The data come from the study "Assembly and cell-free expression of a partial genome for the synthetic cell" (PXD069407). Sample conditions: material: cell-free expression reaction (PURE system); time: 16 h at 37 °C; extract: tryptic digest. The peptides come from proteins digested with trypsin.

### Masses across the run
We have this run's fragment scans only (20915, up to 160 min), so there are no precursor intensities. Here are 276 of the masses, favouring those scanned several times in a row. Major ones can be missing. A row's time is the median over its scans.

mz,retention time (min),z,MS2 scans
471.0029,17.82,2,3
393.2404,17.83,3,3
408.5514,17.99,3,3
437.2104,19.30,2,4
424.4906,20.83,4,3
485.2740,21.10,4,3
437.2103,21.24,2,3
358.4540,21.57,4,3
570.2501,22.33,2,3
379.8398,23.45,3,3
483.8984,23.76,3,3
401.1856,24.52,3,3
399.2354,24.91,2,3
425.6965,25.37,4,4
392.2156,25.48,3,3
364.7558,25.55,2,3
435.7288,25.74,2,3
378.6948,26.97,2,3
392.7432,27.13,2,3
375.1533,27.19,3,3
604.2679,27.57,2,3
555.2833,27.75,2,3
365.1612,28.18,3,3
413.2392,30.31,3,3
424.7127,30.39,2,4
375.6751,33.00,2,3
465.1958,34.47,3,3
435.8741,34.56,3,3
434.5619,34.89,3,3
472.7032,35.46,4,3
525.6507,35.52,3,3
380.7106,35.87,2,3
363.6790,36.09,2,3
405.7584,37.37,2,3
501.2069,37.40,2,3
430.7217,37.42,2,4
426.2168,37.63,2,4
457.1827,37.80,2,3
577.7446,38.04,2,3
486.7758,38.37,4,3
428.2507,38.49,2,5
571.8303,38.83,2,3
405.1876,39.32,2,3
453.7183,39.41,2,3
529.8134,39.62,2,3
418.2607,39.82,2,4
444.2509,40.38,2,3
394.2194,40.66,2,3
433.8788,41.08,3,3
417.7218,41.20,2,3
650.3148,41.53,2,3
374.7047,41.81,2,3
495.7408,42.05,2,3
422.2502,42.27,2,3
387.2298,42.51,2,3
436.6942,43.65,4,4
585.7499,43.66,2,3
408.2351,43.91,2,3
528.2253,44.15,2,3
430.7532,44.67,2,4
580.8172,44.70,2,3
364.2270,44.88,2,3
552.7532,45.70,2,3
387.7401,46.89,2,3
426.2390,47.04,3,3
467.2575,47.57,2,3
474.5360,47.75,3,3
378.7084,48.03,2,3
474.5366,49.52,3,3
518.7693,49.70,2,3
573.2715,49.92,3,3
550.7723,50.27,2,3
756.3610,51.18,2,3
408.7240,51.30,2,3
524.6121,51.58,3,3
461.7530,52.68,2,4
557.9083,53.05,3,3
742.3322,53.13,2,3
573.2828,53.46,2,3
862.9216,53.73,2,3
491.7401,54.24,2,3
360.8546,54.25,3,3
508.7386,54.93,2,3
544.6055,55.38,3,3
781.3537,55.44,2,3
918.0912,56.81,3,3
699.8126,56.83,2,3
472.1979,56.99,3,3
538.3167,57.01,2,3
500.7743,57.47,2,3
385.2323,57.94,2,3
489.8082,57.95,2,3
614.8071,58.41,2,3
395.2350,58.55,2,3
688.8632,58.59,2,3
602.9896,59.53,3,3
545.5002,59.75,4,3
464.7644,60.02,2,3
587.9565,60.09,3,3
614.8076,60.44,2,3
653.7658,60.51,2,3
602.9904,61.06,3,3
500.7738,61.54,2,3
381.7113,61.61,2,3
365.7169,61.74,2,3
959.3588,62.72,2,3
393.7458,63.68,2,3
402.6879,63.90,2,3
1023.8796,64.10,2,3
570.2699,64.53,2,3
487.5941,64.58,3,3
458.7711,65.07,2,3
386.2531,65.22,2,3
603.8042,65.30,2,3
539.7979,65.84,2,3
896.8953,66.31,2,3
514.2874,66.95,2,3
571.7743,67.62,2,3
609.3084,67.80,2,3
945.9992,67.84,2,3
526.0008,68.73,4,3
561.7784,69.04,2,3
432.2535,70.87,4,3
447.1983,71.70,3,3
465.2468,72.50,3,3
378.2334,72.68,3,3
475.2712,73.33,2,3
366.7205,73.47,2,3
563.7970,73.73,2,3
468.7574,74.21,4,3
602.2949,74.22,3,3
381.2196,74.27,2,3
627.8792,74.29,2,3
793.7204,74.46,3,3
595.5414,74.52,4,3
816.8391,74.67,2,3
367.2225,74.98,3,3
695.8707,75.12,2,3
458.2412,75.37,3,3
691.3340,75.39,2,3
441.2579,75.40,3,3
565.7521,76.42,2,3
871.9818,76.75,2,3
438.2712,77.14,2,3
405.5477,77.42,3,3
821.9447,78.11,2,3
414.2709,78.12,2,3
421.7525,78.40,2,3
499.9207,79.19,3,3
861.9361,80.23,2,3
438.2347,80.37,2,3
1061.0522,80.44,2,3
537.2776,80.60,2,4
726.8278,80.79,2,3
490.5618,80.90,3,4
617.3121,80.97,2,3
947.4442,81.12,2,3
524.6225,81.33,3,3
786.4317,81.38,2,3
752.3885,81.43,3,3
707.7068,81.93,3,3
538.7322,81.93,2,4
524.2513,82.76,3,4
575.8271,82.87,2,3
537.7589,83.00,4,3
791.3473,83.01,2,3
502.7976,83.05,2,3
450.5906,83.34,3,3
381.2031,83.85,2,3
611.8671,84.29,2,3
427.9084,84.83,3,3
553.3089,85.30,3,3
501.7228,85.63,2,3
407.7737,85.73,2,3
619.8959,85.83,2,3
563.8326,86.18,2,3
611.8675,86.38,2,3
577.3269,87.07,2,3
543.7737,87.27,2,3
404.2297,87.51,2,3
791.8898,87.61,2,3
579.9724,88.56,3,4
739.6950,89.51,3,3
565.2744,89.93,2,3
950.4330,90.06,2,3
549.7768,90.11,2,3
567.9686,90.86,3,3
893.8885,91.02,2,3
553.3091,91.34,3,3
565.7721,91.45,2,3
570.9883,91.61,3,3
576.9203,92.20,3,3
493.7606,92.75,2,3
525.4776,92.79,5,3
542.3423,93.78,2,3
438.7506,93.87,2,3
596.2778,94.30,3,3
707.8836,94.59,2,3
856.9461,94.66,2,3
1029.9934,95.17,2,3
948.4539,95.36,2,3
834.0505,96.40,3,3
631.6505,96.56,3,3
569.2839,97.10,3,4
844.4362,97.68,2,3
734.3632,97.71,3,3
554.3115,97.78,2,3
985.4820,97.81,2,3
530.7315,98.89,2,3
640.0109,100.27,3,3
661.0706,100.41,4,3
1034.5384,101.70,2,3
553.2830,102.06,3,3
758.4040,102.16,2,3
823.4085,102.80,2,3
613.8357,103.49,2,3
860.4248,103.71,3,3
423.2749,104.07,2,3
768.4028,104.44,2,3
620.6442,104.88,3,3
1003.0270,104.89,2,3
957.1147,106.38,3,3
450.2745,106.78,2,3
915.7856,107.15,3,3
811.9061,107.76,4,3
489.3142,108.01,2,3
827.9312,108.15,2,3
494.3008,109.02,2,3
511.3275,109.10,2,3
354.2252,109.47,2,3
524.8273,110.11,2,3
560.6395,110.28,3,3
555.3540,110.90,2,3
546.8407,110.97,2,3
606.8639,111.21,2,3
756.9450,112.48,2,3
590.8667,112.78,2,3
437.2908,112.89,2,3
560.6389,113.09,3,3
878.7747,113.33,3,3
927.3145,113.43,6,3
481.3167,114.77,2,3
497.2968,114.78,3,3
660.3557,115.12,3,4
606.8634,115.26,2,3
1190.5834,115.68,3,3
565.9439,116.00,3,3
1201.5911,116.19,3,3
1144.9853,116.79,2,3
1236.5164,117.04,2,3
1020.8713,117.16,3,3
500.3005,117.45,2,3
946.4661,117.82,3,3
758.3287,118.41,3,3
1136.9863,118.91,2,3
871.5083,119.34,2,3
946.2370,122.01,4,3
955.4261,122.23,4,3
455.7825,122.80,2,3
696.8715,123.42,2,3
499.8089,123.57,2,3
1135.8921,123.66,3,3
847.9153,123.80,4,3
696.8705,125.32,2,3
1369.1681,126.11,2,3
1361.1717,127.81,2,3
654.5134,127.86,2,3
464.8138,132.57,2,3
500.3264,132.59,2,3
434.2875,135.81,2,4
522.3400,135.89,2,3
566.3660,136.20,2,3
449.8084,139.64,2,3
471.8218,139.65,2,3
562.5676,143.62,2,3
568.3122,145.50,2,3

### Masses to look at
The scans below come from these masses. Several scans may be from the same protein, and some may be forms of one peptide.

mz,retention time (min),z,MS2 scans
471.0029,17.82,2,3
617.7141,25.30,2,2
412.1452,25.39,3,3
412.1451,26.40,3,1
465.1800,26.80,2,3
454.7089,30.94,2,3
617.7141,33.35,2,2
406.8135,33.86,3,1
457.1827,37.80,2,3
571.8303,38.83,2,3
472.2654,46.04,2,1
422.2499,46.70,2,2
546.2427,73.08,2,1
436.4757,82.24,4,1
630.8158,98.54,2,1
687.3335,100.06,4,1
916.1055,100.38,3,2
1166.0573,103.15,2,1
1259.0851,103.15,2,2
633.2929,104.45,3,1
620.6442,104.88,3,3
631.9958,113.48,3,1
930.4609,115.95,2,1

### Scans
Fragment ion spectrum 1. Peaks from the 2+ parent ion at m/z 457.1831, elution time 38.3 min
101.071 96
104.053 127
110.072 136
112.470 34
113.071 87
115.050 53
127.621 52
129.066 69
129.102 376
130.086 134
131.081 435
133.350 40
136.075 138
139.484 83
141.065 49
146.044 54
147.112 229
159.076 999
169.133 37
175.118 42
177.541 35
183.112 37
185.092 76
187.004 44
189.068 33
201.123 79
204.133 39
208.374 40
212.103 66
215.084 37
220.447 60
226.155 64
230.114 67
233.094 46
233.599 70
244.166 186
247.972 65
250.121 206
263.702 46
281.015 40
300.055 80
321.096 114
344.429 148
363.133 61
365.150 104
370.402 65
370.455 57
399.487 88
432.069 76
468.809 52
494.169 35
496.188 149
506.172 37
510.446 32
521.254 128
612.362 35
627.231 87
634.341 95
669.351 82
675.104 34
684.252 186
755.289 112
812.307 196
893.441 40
Likeliest peptide: TGAGMMDCK
Probability correct: 0.99
Source protein: Elongation factor Ts (tsf, P0A6P3, Escherichia coli)
Peak annotations: {"int. GA-CO": 101.071, "M immonium": 104.053, "int. GA": 129.066, "y(1)-H2O": 129.102, "y(1)-NH3": 130.086, "a(2)": 131.081, "b(2)-H2O": 141.065, "y(1)": 147.112, "b(2)": 159.076, "int. GM": 189.068, "b(3)-H2O": 212.103, "b(3)": 230.114, "y(2)-NH3": 233.094, "y(2)": 250.121, "y(3)": 365.150, "y(4)": 496.188, "y(5)": 627.231, "y(6)": 684.252, "y(7)": 755.289, "y(8)": 812.307}

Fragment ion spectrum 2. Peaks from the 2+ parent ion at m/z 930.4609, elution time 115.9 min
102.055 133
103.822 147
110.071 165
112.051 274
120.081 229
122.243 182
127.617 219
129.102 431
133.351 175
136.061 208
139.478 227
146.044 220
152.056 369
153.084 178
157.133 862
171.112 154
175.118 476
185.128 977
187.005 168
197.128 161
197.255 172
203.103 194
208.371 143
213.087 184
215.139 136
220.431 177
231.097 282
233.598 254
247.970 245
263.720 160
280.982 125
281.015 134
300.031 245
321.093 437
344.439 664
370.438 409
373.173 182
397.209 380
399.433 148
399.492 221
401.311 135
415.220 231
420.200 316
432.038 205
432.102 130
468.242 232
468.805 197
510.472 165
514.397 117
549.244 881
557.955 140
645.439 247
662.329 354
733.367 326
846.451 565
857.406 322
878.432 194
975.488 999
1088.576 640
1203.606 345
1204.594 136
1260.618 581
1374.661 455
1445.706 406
Likeliest peptide: ALTEANGDIELAIENMR
Probability correct: 0.99
Source protein: Elongation factor Ts (tsf, P0A6P3, Escherichia coli)
Peak annotations: {"E immonium": 102.055, "a(2)": 157.133, "y(1)": 175.118, "b(2)": 185.128, "int. LT-H2O": 197.128, "int. TE-CO": 203.103, "int. TE-H2O": 213.087, "int. LT": 215.139, "int. TE": 231.097, "b(4)-H2O": 397.209, "b(4)": 415.220, "y(3)": 420.200, "b(5)-H2O": 468.242, "y(4)": 549.244, "y(5)": 662.329, "y(6)": 733.367, "y(7)": 846.451, "y(8)": 975.488, "y(9)": 1088.576, "y(10)": 1203.606, "y(11)": 1260.618, "y(12)": 1374.661, "y(13)": 1445.706}

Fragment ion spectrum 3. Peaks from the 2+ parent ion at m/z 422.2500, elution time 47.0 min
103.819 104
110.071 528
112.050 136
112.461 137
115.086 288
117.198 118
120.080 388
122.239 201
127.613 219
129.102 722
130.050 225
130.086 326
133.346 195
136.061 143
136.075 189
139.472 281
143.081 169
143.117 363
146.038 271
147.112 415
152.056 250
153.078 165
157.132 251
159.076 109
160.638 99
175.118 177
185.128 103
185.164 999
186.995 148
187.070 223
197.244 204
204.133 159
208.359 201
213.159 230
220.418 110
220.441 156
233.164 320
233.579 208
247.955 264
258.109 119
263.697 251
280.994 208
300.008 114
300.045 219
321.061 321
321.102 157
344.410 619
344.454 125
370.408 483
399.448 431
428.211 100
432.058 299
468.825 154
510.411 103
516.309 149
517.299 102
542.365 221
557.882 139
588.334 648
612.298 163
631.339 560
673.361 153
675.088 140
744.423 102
Likeliest peptide: VLDAAVAGK
Probability correct: 0.99
Source protein: Elongation factor Ts (tsf, P0A6P3, Escherichia coli)
Peak annotations: {"y(1)-H2O": 129.102, "y(1)-NH3": 130.086, "y(1)": 147.112, "a(2)": 185.164, "y(2)": 204.133, "b(2)": 213.159, "y(6)": 516.309, "y(7)": 631.339, "y(8)": 744.423}

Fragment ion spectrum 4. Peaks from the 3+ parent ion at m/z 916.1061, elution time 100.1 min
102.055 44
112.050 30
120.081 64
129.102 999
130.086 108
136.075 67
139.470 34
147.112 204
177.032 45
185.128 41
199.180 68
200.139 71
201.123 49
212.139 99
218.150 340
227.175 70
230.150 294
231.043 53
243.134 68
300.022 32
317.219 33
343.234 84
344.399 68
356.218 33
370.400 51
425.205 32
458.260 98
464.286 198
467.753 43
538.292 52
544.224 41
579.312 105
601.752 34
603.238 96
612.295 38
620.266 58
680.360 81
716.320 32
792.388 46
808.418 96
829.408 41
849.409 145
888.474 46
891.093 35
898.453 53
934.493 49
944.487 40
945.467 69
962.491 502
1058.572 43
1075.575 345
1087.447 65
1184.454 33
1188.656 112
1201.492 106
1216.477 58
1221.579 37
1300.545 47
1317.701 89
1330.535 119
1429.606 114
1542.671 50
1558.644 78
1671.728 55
Likeliest peptide: TKIDGNYGIILEVNC(+305.07)QTDFVAK
Probability correct: 0.90
Source protein: Elongation factor Ts (tsf, P0A6P3, Escherichia coli)
Peak annotations: {"E immonium": 102.055, "F immonium": 120.081, "y(1)-H2O": 129.102, "y(1)-NH3": 130.086, "Y immonium": 136.075, "y(1)": 147.112, "int. II-CO": 199.180, "y(2)-H2O": 200.139, "y(2)-NH3": 201.123, "b(2)-H2O": 212.139, "y(2)": 218.150, "int. II": 227.175, "b(2)": 230.150, "int. LE": 243.134, "y(3)": 317.219, "b(3)": 343.234, "int. ILE": 356.218, "b(8)++": 425.205, "b(4)": 458.260, "y(4)": 464.286, "b(10)++": 538.292, "y(5)": 579.312, "b(6)-NH3": 612.295, "y(6)": 680.360, "b(7)": 792.388, "y(7)": 808.418, "b(8)": 849.409, "a(9)": 934.493, "b(9)-H2O": 944.487, "b(9)-NH3": 945.467, "b(9)": 962.491, "b(10)": 1075.575, "b(11)": 1188.656, "b(12)": 1317.701, "y(9)": 1330.535, "y(10)": 1429.606, "y(11)": 1558.644, "y(12)": 1671.728}

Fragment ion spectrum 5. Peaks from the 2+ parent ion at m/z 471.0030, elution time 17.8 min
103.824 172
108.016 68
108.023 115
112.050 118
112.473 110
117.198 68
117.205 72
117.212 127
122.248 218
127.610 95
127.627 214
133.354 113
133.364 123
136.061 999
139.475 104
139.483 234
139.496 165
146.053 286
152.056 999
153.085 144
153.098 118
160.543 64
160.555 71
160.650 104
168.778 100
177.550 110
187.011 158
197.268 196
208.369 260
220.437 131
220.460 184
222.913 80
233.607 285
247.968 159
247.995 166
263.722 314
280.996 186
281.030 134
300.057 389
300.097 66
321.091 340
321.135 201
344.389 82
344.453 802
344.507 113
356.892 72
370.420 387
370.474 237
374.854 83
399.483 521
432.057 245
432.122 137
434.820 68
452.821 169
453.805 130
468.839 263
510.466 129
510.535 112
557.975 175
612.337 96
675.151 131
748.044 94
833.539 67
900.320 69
Likeliest peptide: unknown

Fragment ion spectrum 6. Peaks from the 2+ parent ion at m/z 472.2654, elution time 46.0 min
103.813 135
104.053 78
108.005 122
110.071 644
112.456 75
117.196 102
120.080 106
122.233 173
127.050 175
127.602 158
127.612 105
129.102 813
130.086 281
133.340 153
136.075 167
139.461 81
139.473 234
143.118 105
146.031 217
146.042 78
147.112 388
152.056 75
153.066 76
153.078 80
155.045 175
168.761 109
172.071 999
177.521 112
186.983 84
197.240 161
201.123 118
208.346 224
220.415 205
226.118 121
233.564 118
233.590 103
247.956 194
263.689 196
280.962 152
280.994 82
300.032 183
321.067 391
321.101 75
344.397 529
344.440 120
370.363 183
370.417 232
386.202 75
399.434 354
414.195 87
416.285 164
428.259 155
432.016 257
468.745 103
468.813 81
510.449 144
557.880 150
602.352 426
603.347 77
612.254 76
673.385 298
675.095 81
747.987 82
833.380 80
Likeliest peptide: GNVAADGVIK
Probability correct: 0.99
Source protein: Elongation factor Ts (tsf, P0A6P3, Escherichia coli)
Peak annotations: {"y(1)-H2O": 129.102, "y(1)-NH3": 130.086, "y(1)": 147.112, "b(2)-NH3": 155.045, "b(2)": 172.071, "y(4)": 416.285, "y(6)": 602.352, "y(7)": 673.385}

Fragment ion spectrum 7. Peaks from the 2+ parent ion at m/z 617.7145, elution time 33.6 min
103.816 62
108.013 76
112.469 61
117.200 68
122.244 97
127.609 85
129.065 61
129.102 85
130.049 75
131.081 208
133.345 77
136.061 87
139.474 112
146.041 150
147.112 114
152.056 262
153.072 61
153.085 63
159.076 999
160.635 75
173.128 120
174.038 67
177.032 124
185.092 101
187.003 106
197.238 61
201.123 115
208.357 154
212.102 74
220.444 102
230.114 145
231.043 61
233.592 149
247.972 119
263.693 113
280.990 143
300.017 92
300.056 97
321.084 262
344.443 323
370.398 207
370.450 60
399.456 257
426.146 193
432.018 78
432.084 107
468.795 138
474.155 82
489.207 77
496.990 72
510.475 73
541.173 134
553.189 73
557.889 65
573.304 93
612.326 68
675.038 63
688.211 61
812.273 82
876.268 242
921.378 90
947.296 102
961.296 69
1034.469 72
Likeliest peptide: unassigned

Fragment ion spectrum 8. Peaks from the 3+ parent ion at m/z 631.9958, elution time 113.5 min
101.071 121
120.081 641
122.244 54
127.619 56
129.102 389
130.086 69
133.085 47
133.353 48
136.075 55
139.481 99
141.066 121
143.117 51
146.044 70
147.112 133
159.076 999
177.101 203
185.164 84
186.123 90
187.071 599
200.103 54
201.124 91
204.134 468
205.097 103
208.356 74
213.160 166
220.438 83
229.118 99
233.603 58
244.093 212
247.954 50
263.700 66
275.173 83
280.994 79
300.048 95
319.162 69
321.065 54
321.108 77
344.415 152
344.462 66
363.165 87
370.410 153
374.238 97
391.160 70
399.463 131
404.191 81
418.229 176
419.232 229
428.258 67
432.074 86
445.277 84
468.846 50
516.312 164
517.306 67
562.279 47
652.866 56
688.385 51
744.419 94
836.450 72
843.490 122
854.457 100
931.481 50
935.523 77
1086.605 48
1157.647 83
Against scan 3, this peptide measures about 1050.48 Da heavier. The peaks in common include that scan's y(1), y(2), y(6) and y(8).
Likeliest peptide: DAGFQAFADKVLDAAVAGK
Probability correct: 0.99
Source protein: Elongation factor Ts (tsf, P0A6P3, Escherichia coli)
Peak annotations: {"Q immonium": 101.071, "F immonium": 120.081, "y(1)-H2O": 129.102, "y(1)-NH3": 130.086, "y(1)": 147.112, "a(2)": 159.076, "int. GF-CO": 177.101, "int. VL-CO": 185.164, "y(2)-H2O": 186.123, "b(2)": 187.071, "int. QA": 200.103, "int. LD-CO": 201.124, "y(2)": 204.134, "int. GF": 205.097, "int. VL": 213.160, "int. LD": 229.118, "b(3)": 244.093, "y(3)": 275.173, "a(4)": 363.165, "y(4)": 374.238, "b(4)": 391.160, "int. AGFQ": 404.191, "y(5)": 445.277, "y(6)": 516.312, "y(13)++": 652.866, "y(14)++": 688.385, "y(8)": 744.419, "y(9)": 843.490, "y(17)++": 854.457, "y(11)": 1086.605, "y(12)": 1157.647}

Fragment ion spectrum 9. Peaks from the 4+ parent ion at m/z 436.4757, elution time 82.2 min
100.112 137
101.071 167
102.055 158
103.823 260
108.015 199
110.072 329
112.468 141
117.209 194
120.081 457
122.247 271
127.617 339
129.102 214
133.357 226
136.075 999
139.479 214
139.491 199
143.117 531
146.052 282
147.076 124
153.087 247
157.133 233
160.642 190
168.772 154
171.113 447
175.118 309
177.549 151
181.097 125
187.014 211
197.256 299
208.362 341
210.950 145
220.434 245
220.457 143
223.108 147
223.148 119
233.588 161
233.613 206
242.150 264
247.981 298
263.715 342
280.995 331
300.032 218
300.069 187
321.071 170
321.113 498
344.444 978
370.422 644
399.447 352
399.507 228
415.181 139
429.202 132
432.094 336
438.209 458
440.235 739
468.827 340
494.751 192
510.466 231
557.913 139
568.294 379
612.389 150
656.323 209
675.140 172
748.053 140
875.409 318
Likeliest peptide: VAALEGDVLGSYQHGAR
Probability correct: 0.99
Source protein: Elongation factor Ts (tsf, P0A6P3, Escherichia coli)
Peak annotations: {"Q immonium": 101.071, "E immonium": 102.055, "H immonium": 110.072, "Y immonium": 136.075, "a(2)": 143.117, "b(2)": 171.113, "y(1)": 175.118, "b(3)": 242.150, "int. LEGD": 415.181, "y(8)-H2O++": 429.202, "y(8)++": 438.209, "y(4)": 440.235, "y(9)++": 494.751, "y(5)": 568.294, "b(7)": 656.323, "y(8)": 875.409}

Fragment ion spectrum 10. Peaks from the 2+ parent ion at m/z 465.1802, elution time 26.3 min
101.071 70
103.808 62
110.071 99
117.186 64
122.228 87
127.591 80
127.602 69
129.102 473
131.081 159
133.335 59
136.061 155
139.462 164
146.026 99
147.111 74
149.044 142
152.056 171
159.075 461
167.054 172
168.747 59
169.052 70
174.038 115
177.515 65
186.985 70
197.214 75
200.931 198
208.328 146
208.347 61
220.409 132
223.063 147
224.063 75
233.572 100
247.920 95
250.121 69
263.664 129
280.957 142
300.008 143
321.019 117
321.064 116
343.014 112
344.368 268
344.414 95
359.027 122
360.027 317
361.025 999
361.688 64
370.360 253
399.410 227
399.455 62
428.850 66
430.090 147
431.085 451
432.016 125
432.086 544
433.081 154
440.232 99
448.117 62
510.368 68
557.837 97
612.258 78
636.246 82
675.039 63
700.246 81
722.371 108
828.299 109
Likeliest peptide: TGAGMM(+15.99)DCK
Probability correct: 0.50
Alternatives: TGAGM(+15.99)MDCK (prob. 0.40)
The peaks do not settle the modification site.
Source protein: Elongation factor Ts (tsf, P0A6P3, Escherichia coli)
Peak annotations under the best match: {"y(1)-H2O": 129.102, "a(2)": 131.081, "y(1)": 147.111, "b(2)": 159.075, "y(2)": 250.121, "y(6)-CH4SO": 636.246, "y(6)": 700.246, "y(8)": 828.299}

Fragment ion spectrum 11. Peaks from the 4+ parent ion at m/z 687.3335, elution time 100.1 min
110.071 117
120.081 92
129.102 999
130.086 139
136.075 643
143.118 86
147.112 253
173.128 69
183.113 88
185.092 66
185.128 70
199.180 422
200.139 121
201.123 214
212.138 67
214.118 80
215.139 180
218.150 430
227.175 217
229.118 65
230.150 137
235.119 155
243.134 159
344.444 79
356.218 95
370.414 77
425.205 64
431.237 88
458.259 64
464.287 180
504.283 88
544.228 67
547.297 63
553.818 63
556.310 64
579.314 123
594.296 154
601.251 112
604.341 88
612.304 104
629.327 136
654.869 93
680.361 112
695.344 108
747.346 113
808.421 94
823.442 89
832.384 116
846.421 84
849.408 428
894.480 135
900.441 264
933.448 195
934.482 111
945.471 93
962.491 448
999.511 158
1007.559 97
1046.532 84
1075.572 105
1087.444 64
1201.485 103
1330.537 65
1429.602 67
The same neutral mass as scan 4, in a different charge state and at about the same time. The peaks in common include scan 4's y(1), y(2), y(4), y(5), y(6), y(7), y(9) and y(10).
Likeliest peptide: TKIDGNYGIILEVNC(+305.07)QTDFVAK
Probability correct: 0.90
Source protein: Elongation factor Ts (tsf, P0A6P3, Escherichia coli)
Peak annotations: {"F immonium": 120.081, "y(1)-H2O": 129.102, "y(1)-NH3": 130.086, "Y immonium": 136.075, "y(1)": 147.112, "int. II-CO": 199.180, "y(2)-H2O": 200.139, "y(2)-NH3": 201.123, "b(2)-H2O": 212.138, "int. VN": 214.118, "int. LE-CO": 215.139, "y(2)": 218.150, "int. II": 227.175, "int. ID": 229.118, "b(2)": 230.150, "int. LE": 243.134, "int. ILE": 356.218, "b(8)++": 425.205, "b(4)": 458.259, "y(4)": 464.287, "y(5)": 579.314, "b(6)-NH3": 612.304, "b(6)": 629.327, "y(6)": 680.361, "y(7)": 808.421, "b(8)-NH3": 832.384, "b(8)": 849.408, "b(9)-NH3": 945.471, "b(9)": 962.491, "b(10)": 1075.572, "y(9)": 1330.537, "y(10)": 1429.602}

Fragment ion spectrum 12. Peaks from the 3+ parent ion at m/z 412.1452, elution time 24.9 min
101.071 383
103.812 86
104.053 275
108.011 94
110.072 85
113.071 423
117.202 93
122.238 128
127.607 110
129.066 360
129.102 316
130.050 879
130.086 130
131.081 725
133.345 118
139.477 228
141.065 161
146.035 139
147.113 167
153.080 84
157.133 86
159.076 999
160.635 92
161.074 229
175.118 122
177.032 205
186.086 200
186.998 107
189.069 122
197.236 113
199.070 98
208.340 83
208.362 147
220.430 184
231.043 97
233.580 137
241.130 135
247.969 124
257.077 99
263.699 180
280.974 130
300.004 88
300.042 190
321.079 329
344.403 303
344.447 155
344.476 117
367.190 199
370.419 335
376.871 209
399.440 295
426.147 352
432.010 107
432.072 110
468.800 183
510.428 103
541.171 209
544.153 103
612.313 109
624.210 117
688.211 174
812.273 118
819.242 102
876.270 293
Likeliest peptide: no confident match

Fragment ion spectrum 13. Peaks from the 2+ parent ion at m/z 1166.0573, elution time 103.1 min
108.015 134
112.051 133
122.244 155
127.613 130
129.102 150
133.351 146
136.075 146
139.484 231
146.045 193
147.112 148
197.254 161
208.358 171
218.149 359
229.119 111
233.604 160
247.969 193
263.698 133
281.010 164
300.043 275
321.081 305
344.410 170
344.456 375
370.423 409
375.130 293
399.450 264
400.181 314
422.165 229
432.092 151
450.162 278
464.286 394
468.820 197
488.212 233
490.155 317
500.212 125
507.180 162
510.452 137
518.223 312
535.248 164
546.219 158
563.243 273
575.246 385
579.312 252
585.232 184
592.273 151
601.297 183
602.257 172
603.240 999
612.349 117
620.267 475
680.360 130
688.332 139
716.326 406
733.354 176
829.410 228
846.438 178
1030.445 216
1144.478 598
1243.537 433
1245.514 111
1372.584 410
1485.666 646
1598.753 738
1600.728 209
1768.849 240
Against scan 4, the neutral mass is about 415.20 Da lighter. The peaks in common include scan 4's y(1), y(2), y(4), y(5) and y(6).
Likeliest peptide: IDGNYGIILEVNC(+119.00)QTDFVAK
Probability correct: 0.85
Alternatives: something else (prob. 0.15)
Source protein: Elongation factor Ts (tsf, P0A6P3, Escherichia coli)
Peak annotations: {"y(1)-H2O": 129.102, "Y immonium": 136.075, "y(1)": 147.112, "y(2)": 218.149, "b(2)": 229.119, "b(4)": 400.181, "int. DGNY": 450.162, "y(4)": 464.286, "a(5)": 535.248, "b(5)-NH3": 546.219, "b(5)": 563.243, "y(5)": 579.312, "a(6)": 592.273, "b(6)-H2O": 602.257, "b(6)-NH3": 603.240, "b(6)": 620.267, "y(6)": 680.360, "b(7)-NH3": 716.326, "b(7)": 733.354, "b(8)-NH3": 829.410, "b(8)": 846.438, "y(8)": 1030.445, "y(9)": 1144.478, "y(10)": 1243.537, "y(11)": 1372.584, "y(12)": 1485.666, "y(13)": 1598.753, "y(15)": 1768.849}

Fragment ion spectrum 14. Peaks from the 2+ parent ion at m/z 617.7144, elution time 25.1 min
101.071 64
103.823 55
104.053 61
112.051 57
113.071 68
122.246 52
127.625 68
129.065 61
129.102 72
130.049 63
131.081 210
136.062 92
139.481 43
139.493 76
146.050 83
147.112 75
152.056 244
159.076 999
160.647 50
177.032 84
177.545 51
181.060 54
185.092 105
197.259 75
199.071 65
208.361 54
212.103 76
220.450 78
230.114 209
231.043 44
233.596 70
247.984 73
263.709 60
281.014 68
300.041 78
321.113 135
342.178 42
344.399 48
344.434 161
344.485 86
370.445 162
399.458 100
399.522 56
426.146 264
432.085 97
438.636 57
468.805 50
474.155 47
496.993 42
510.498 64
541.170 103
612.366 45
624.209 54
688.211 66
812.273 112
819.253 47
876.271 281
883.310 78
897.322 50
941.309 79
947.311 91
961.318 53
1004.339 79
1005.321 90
Likeliest peptide: no confident match

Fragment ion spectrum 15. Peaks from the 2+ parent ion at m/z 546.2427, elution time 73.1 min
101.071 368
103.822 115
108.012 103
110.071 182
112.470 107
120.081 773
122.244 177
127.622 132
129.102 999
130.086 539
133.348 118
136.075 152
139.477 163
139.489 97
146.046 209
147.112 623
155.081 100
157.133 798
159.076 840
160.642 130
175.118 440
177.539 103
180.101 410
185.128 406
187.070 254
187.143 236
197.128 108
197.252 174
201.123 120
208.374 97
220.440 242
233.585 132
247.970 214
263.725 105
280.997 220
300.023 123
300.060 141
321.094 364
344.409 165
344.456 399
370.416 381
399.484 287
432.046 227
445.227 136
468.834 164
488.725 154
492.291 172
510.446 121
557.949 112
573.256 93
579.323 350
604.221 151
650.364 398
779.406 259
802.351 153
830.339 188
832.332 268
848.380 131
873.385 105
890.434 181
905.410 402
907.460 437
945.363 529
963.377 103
Likeliest peptide: DAGFQAFADK plus a sodium ion in place of a proton (+21.982 Da), site not determined
Probability correct: 0.90
Source protein: Elongation factor Ts (tsf, P0A6P3, Escherichia coli)
Peak annotations: {"Q immonium": 101.071, "F immonium": 120.081, "y(1)-H2O": 129.102, "y(1)-NH3": 130.086, "y(1)": 147.112, "a(2)": 159.076, "b(2)": 187.070, "y(9)++": 488.725, "y(5)": 573.256, "y(7)": 848.380, "y(8)": 905.410, "b(9)": 945.363}

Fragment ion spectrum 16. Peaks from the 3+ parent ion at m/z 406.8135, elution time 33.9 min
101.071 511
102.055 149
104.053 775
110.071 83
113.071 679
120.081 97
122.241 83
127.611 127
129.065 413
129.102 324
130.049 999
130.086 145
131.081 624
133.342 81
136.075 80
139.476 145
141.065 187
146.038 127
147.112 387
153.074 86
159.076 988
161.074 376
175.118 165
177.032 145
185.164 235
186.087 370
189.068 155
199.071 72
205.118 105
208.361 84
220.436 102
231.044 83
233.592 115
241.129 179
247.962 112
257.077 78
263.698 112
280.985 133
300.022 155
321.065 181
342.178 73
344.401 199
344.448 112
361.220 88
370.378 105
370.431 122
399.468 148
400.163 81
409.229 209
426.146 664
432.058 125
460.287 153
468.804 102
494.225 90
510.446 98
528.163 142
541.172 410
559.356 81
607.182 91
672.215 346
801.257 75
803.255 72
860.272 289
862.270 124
Likeliest peptide: TGAGMMDC(+305.07)K
Probability correct: 0.35
Alternatives: something else (prob. 0.65)
Source protein: Elongation factor Ts (tsf, P0A6P3, Escherichia coli), if the peptide is right
Peak annotations: {"M immonium": 104.053, "y(1)-H2O": 129.102, "y(1)-NH3": 130.086, "a(2)": 131.081, "b(2)-H2O": 141.065, "y(1)": 147.112, "b(2)": 159.076, "int. GAG": 186.087, "b(5)-H2O": 400.163, "y(4)": 801.257}

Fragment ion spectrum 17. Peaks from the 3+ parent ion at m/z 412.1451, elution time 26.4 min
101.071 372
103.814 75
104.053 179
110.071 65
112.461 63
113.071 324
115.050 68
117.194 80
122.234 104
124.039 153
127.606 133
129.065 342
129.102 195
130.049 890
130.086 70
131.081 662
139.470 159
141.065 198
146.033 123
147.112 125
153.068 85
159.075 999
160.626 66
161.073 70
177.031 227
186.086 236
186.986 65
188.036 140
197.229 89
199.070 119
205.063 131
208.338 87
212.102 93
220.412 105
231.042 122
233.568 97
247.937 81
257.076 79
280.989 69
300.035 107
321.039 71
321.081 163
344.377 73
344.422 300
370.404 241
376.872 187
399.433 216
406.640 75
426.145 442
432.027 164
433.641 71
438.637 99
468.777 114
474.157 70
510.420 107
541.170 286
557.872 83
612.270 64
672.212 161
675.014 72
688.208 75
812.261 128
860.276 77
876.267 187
Likeliest peptide: not identified

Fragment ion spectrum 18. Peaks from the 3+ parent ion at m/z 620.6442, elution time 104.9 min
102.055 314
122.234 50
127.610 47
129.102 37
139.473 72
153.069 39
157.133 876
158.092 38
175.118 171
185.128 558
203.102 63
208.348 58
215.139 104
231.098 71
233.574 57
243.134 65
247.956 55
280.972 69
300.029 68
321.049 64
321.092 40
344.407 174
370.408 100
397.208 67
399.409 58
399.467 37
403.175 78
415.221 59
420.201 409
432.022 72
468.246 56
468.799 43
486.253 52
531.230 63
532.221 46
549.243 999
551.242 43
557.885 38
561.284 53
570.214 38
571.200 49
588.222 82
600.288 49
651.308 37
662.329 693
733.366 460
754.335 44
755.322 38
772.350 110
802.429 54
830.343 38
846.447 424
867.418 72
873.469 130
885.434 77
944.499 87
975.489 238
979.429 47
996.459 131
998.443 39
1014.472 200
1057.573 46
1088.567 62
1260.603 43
The same neutral mass as scan 2, in a different charge state, but 11 min earlier. Shared peaks include that scan's y(3), y(4), y(5), y(6), y(7), y(8), y(9) and y(11).
Likeliest peptide: ALTEANGDIELAIENMR
Probability correct: 0.99
Source protein: Elongation factor Ts (tsf, P0A6P3, Escherichia coli)
Peak annotations: {"E immonium": 102.055, "a(2)": 157.133, "y(1)-NH3": 158.092, "y(1)": 175.118, "b(2)": 185.128, "int. TE-CO": 203.102, "int. LT": 215.139, "int. TE": 231.098, "int. IE": 243.134, "b(4)-H2O": 397.208, "y(3)-NH3": 403.175, "b(4)": 415.221, "y(3)": 420.201, "b(5)-H2O": 468.246, "b(5)": 486.253, "y(4)-H2O": 531.230, "y(4)-NH3": 532.221, "y(4)": 549.243, "b(6)": 600.288, "y(5)": 662.329, "y(6)": 733.366, "b(8)-H2O": 754.335, "b(8)-NH3": 755.322, "b(8)": 772.350, "y(7)": 846.447, "b(9)-H2O": 867.418, "b(9)": 885.434, "y(8)": 975.489, "b(10)-H2O": 996.459, "b(10)": 1014.472, "y(9)": 1088.567, "y(11)": 1260.603}

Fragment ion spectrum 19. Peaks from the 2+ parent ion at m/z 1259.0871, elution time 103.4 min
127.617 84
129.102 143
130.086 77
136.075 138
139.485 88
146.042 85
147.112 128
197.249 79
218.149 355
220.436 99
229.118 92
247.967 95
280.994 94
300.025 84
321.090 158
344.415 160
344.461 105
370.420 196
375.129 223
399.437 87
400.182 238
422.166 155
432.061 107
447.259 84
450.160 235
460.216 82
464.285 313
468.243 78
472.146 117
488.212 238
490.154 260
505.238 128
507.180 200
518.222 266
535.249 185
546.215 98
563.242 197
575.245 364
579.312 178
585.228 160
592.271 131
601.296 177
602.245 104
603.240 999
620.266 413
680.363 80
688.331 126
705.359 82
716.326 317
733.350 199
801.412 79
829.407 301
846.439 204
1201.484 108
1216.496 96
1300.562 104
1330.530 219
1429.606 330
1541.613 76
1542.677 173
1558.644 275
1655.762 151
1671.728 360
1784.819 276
Against scan 4, this peptide measures about 229.14 Da lighter. Shared peaks include that scan's y(2), y(4), y(5), y(6), y(9), y(10), y(11) and y(12). Shifted by that mass: that scan's b(4) to 229.118 (b(2) here), b(7) to 563.242 (b(5) here), b(8) to 620.266 (b(6) here), b(9) to 733.350 (b(7) here), b(10) to 846.439 (b(8) here).
Likeliest peptide: IDGNYGIILEVNC(+305.07)QTDFVAK
Probability correct: 0.85
Alternatives: something else (prob. 0.15)
Source protein: Elongation factor Ts (tsf, P0A6P3, Escherichia coli)
Peak annotations: {"y(1)-H2O": 129.102, "y(1)-NH3": 130.086, "Y immonium": 136.075, "y(1)": 147.112, "y(2)": 218.149, "b(2)": 229.118, "b(4)": 400.182, "y(4)-NH3": 447.259, "int. DGNY": 450.160, "y(4)": 464.285, "a(5)": 535.249, "b(5)-NH3": 546.215, "b(5)": 563.242, "y(5)": 579.312, "a(6)": 592.271, "b(6)-NH3": 603.240, "b(6)": 620.266, "y(6)": 680.363, "a(7)": 705.359, "b(7)-NH3": 716.326, "b(7)": 733.350, "b(8)-NH3": 829.407, "b(8)": 846.439, "y(8)": 1216.496, "y(9)": 1330.530, "y(10)": 1429.606, "y(11)-NH3": 1541.613, "y(11)": 1558.644, "y(12)": 1671.728, "y(13)": 1784.819}

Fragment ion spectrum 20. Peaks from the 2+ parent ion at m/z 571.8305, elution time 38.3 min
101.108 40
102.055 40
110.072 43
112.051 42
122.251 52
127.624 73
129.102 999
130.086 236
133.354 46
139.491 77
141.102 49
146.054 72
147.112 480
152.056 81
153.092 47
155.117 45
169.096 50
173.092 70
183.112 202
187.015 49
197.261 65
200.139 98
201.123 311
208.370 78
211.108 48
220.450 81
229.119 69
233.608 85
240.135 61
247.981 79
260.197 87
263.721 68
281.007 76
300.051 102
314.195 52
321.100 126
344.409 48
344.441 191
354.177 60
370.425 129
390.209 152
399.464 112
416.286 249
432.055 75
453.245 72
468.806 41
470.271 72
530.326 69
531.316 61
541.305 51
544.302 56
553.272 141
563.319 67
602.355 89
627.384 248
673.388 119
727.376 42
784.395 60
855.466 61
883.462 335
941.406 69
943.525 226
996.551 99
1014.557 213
Against scan 6, the neutral mass is about 199.13 Da heavier. Recurring here: scan 6's y(1), y(4), y(6) and y(7).
Likeliest peptide: KAGNVAADGVIK
Probability correct: 0.99
Source protein: Elongation factor Ts (tsf, P0A6P3, Escherichia coli)
Peak annotations: {"a(1)": 101.108, "y(1)-H2O": 129.102, "y(1)-NH3": 130.086, "y(1)": 147.112, "b(2)-NH3": 183.112, "b(2)": 200.139, "b(3)-NH3": 240.135, "y(2)": 260.197, "b(4)-NH3": 354.177, "y(4)": 416.286, "b(5)-NH3": 453.245, "b(5)": 470.271, "y(5)": 531.316, "b(6)": 541.305, "precursor-NH3++": 563.319, "y(6)": 602.355, "y(7)": 673.388, "b(8)": 727.376, "b(9)": 784.395, "a(10)": 855.466, "b(10)": 883.462, "y(10)": 943.525, "b(11)": 996.551, "y(11)": 1014.557}

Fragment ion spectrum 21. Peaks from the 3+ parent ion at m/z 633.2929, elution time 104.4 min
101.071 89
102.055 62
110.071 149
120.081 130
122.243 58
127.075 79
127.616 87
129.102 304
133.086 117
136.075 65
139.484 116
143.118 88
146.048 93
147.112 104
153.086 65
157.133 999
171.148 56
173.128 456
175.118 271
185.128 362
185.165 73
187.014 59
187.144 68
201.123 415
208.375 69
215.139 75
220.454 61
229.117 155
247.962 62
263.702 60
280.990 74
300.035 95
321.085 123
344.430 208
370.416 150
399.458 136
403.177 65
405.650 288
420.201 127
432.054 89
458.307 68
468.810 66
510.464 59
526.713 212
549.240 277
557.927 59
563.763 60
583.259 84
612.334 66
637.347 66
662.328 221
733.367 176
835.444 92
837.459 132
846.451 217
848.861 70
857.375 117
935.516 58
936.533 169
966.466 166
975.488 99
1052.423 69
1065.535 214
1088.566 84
Relative to scan 18, this peptide measures about 37.95 Da heavier. Shared peaks include that scan's y(1), y(3), y(4), y(5), y(6), y(7), y(8) and y(9). Moved by the same mass: that scan's b(10) to 1052.423.
Likeliest peptide: ALTEANGDIELAIENMR with a calcium ion in place of two protons (+37.947 Da) (unlocalised)
Probability correct: 0.90
Source protein: Elongation factor Ts (tsf, P0A6P3, Escherichia coli)
Peak annotations: {"E immonium": 102.055, "a(2)": 157.133, "y(1)": 175.118, "b(2)": 185.128, "y(3)-NH3": 403.177, "y(3)": 420.201, "y(4)": 549.240, "y(5)": 662.328, "y(6)": 733.367, "y(7)": 846.451, "y(15)-NH3++": 848.861, "y(15)++": 857.375, "y(8)": 975.488, "b(10)": 1052.423, "y(9)": 1088.566}

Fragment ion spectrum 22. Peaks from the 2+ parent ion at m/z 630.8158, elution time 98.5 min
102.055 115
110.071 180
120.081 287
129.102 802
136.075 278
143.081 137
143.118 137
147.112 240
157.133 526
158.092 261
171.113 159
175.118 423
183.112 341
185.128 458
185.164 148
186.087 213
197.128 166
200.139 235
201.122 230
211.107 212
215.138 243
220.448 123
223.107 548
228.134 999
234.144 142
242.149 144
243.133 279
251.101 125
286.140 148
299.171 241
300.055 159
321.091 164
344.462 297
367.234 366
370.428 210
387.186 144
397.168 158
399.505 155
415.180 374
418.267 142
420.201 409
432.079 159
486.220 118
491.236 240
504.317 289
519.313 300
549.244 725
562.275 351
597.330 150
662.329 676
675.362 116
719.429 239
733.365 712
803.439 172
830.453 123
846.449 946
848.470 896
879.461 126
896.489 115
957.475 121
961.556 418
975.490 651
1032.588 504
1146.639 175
Compared with scan 2, the neutral mass is about 599.29 Da lighter. Shared peaks include scan 2's y(1), y(3), y(4), y(5), y(6), y(7) and y(8).
Likeliest peptide: GDIELAIENMR
Probability correct: 0.99
Source protein: Elongation factor Ts (tsf, P0A6P3, Escherichia coli)
Peak annotations: {"E immonium": 102.055, "y(1)-NH3": 158.092, "y(1)": 175.118, "b(3)": 286.140, "a(4)": 387.186, "b(4)-H2O": 397.168, "b(4)": 415.180, "y(3)": 420.201, "y(4)": 549.244, "y(5)": 662.329, "y(6)": 733.365, "y(7)": 846.449, "y(8)-H2O": 957.475, "y(8)": 975.490}

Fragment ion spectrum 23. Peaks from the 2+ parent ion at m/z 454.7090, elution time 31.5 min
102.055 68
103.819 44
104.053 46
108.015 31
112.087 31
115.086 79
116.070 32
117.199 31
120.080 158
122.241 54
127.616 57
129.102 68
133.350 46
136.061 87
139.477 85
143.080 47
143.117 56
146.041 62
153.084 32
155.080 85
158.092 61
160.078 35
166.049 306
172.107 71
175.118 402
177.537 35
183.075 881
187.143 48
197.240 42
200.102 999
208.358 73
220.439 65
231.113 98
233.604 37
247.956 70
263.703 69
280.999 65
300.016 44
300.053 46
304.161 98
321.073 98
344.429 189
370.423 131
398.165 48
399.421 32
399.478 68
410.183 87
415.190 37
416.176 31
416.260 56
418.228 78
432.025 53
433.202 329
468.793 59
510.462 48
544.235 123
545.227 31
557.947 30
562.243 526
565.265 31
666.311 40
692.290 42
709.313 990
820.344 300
Likeliest peptide: AQFEEER
Probability correct: 0.99
Source protein: Elongation factor Ts (tsf, P0A6P3, Escherichia coli)
Peak annotations: {"E immonium": 102.055, "R-NH3 immonium": 112.087, "F immonium": 120.080, "y(1)-NH3": 158.092, "a(2)": 172.107, "y(1)": 175.118, "b(2)-NH3": 183.075, "b(2)": 200.102, "y(2)": 304.161, "y(6)-H2O++": 410.183, "y(3)-H2O": 415.190, "y(3)-NH3": 416.176, "y(3)": 433.202, "y(4)-H2O": 544.235, "y(4)": 562.243, "y(5)-NH3": 692.290, "y(5)": 709.313, "y(6)-NH3": 820.344}

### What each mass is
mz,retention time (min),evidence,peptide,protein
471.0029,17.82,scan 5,unknown,-
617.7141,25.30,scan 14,unknown,-
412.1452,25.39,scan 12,unknown,-
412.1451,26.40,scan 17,unknown,-
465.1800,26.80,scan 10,TGAGMM(+15.99)DCK (site uncertain),tsf
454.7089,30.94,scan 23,AQFEEER,tsf
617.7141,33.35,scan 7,unknown,-
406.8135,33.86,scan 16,TGAGMMDC(+305.07)K (only a guess),"tsf, if the peptide is right"
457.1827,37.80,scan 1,TGAGMMDCK,tsf
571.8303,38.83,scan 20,KAGNVAADGVIK,tsf
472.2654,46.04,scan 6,GNVAADGVIK,tsf
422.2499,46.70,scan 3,VLDAAVAGK,tsf
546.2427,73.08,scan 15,"DAGFQAFADK, carrying a sodium ion in place of a proton (+21.982 Da) at an undetermined site",tsf
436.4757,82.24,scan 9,VAALEGDVLGSYQHGAR,tsf
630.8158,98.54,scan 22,GDIELAIENMR,tsf
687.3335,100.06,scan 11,TKIDGNYGIILEVNC(+305.07)QTDFVAK,tsf
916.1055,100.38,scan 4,TKIDGNYGIILEVNC(+305.07)QTDFVAK,tsf
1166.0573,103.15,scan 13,IDGNYGIILEVNC(+119.00)QTDFVAK,tsf
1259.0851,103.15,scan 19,IDGNYGIILEVNC(+305.07)QTDFVAK,tsf
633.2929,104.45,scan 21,ALTEANGDIELAIENMR with a calcium ion in place of two protons (+37.947 Da); the site is not settled,tsf
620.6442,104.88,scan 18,ALTEANGDIELAIENMR,tsf
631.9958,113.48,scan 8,DAGFQAFADKVLDAAVAGK,tsf
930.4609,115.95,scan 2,ALTEANGDIELAIENMR,tsf

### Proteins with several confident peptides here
- Scans 1, 2, 3, 4, 6, 8, 9, 10, 11, 13, 15, 18, 19, 20, 21, 22 and 23: 12 peptides of Elongation factor Ts (tsf, P0A6P3, Escherichia coli). These scans cover residues 16-24, 26-42, 52-104, 113-119 and 135-151 of its 283 residues. Scan 16 may belong here too.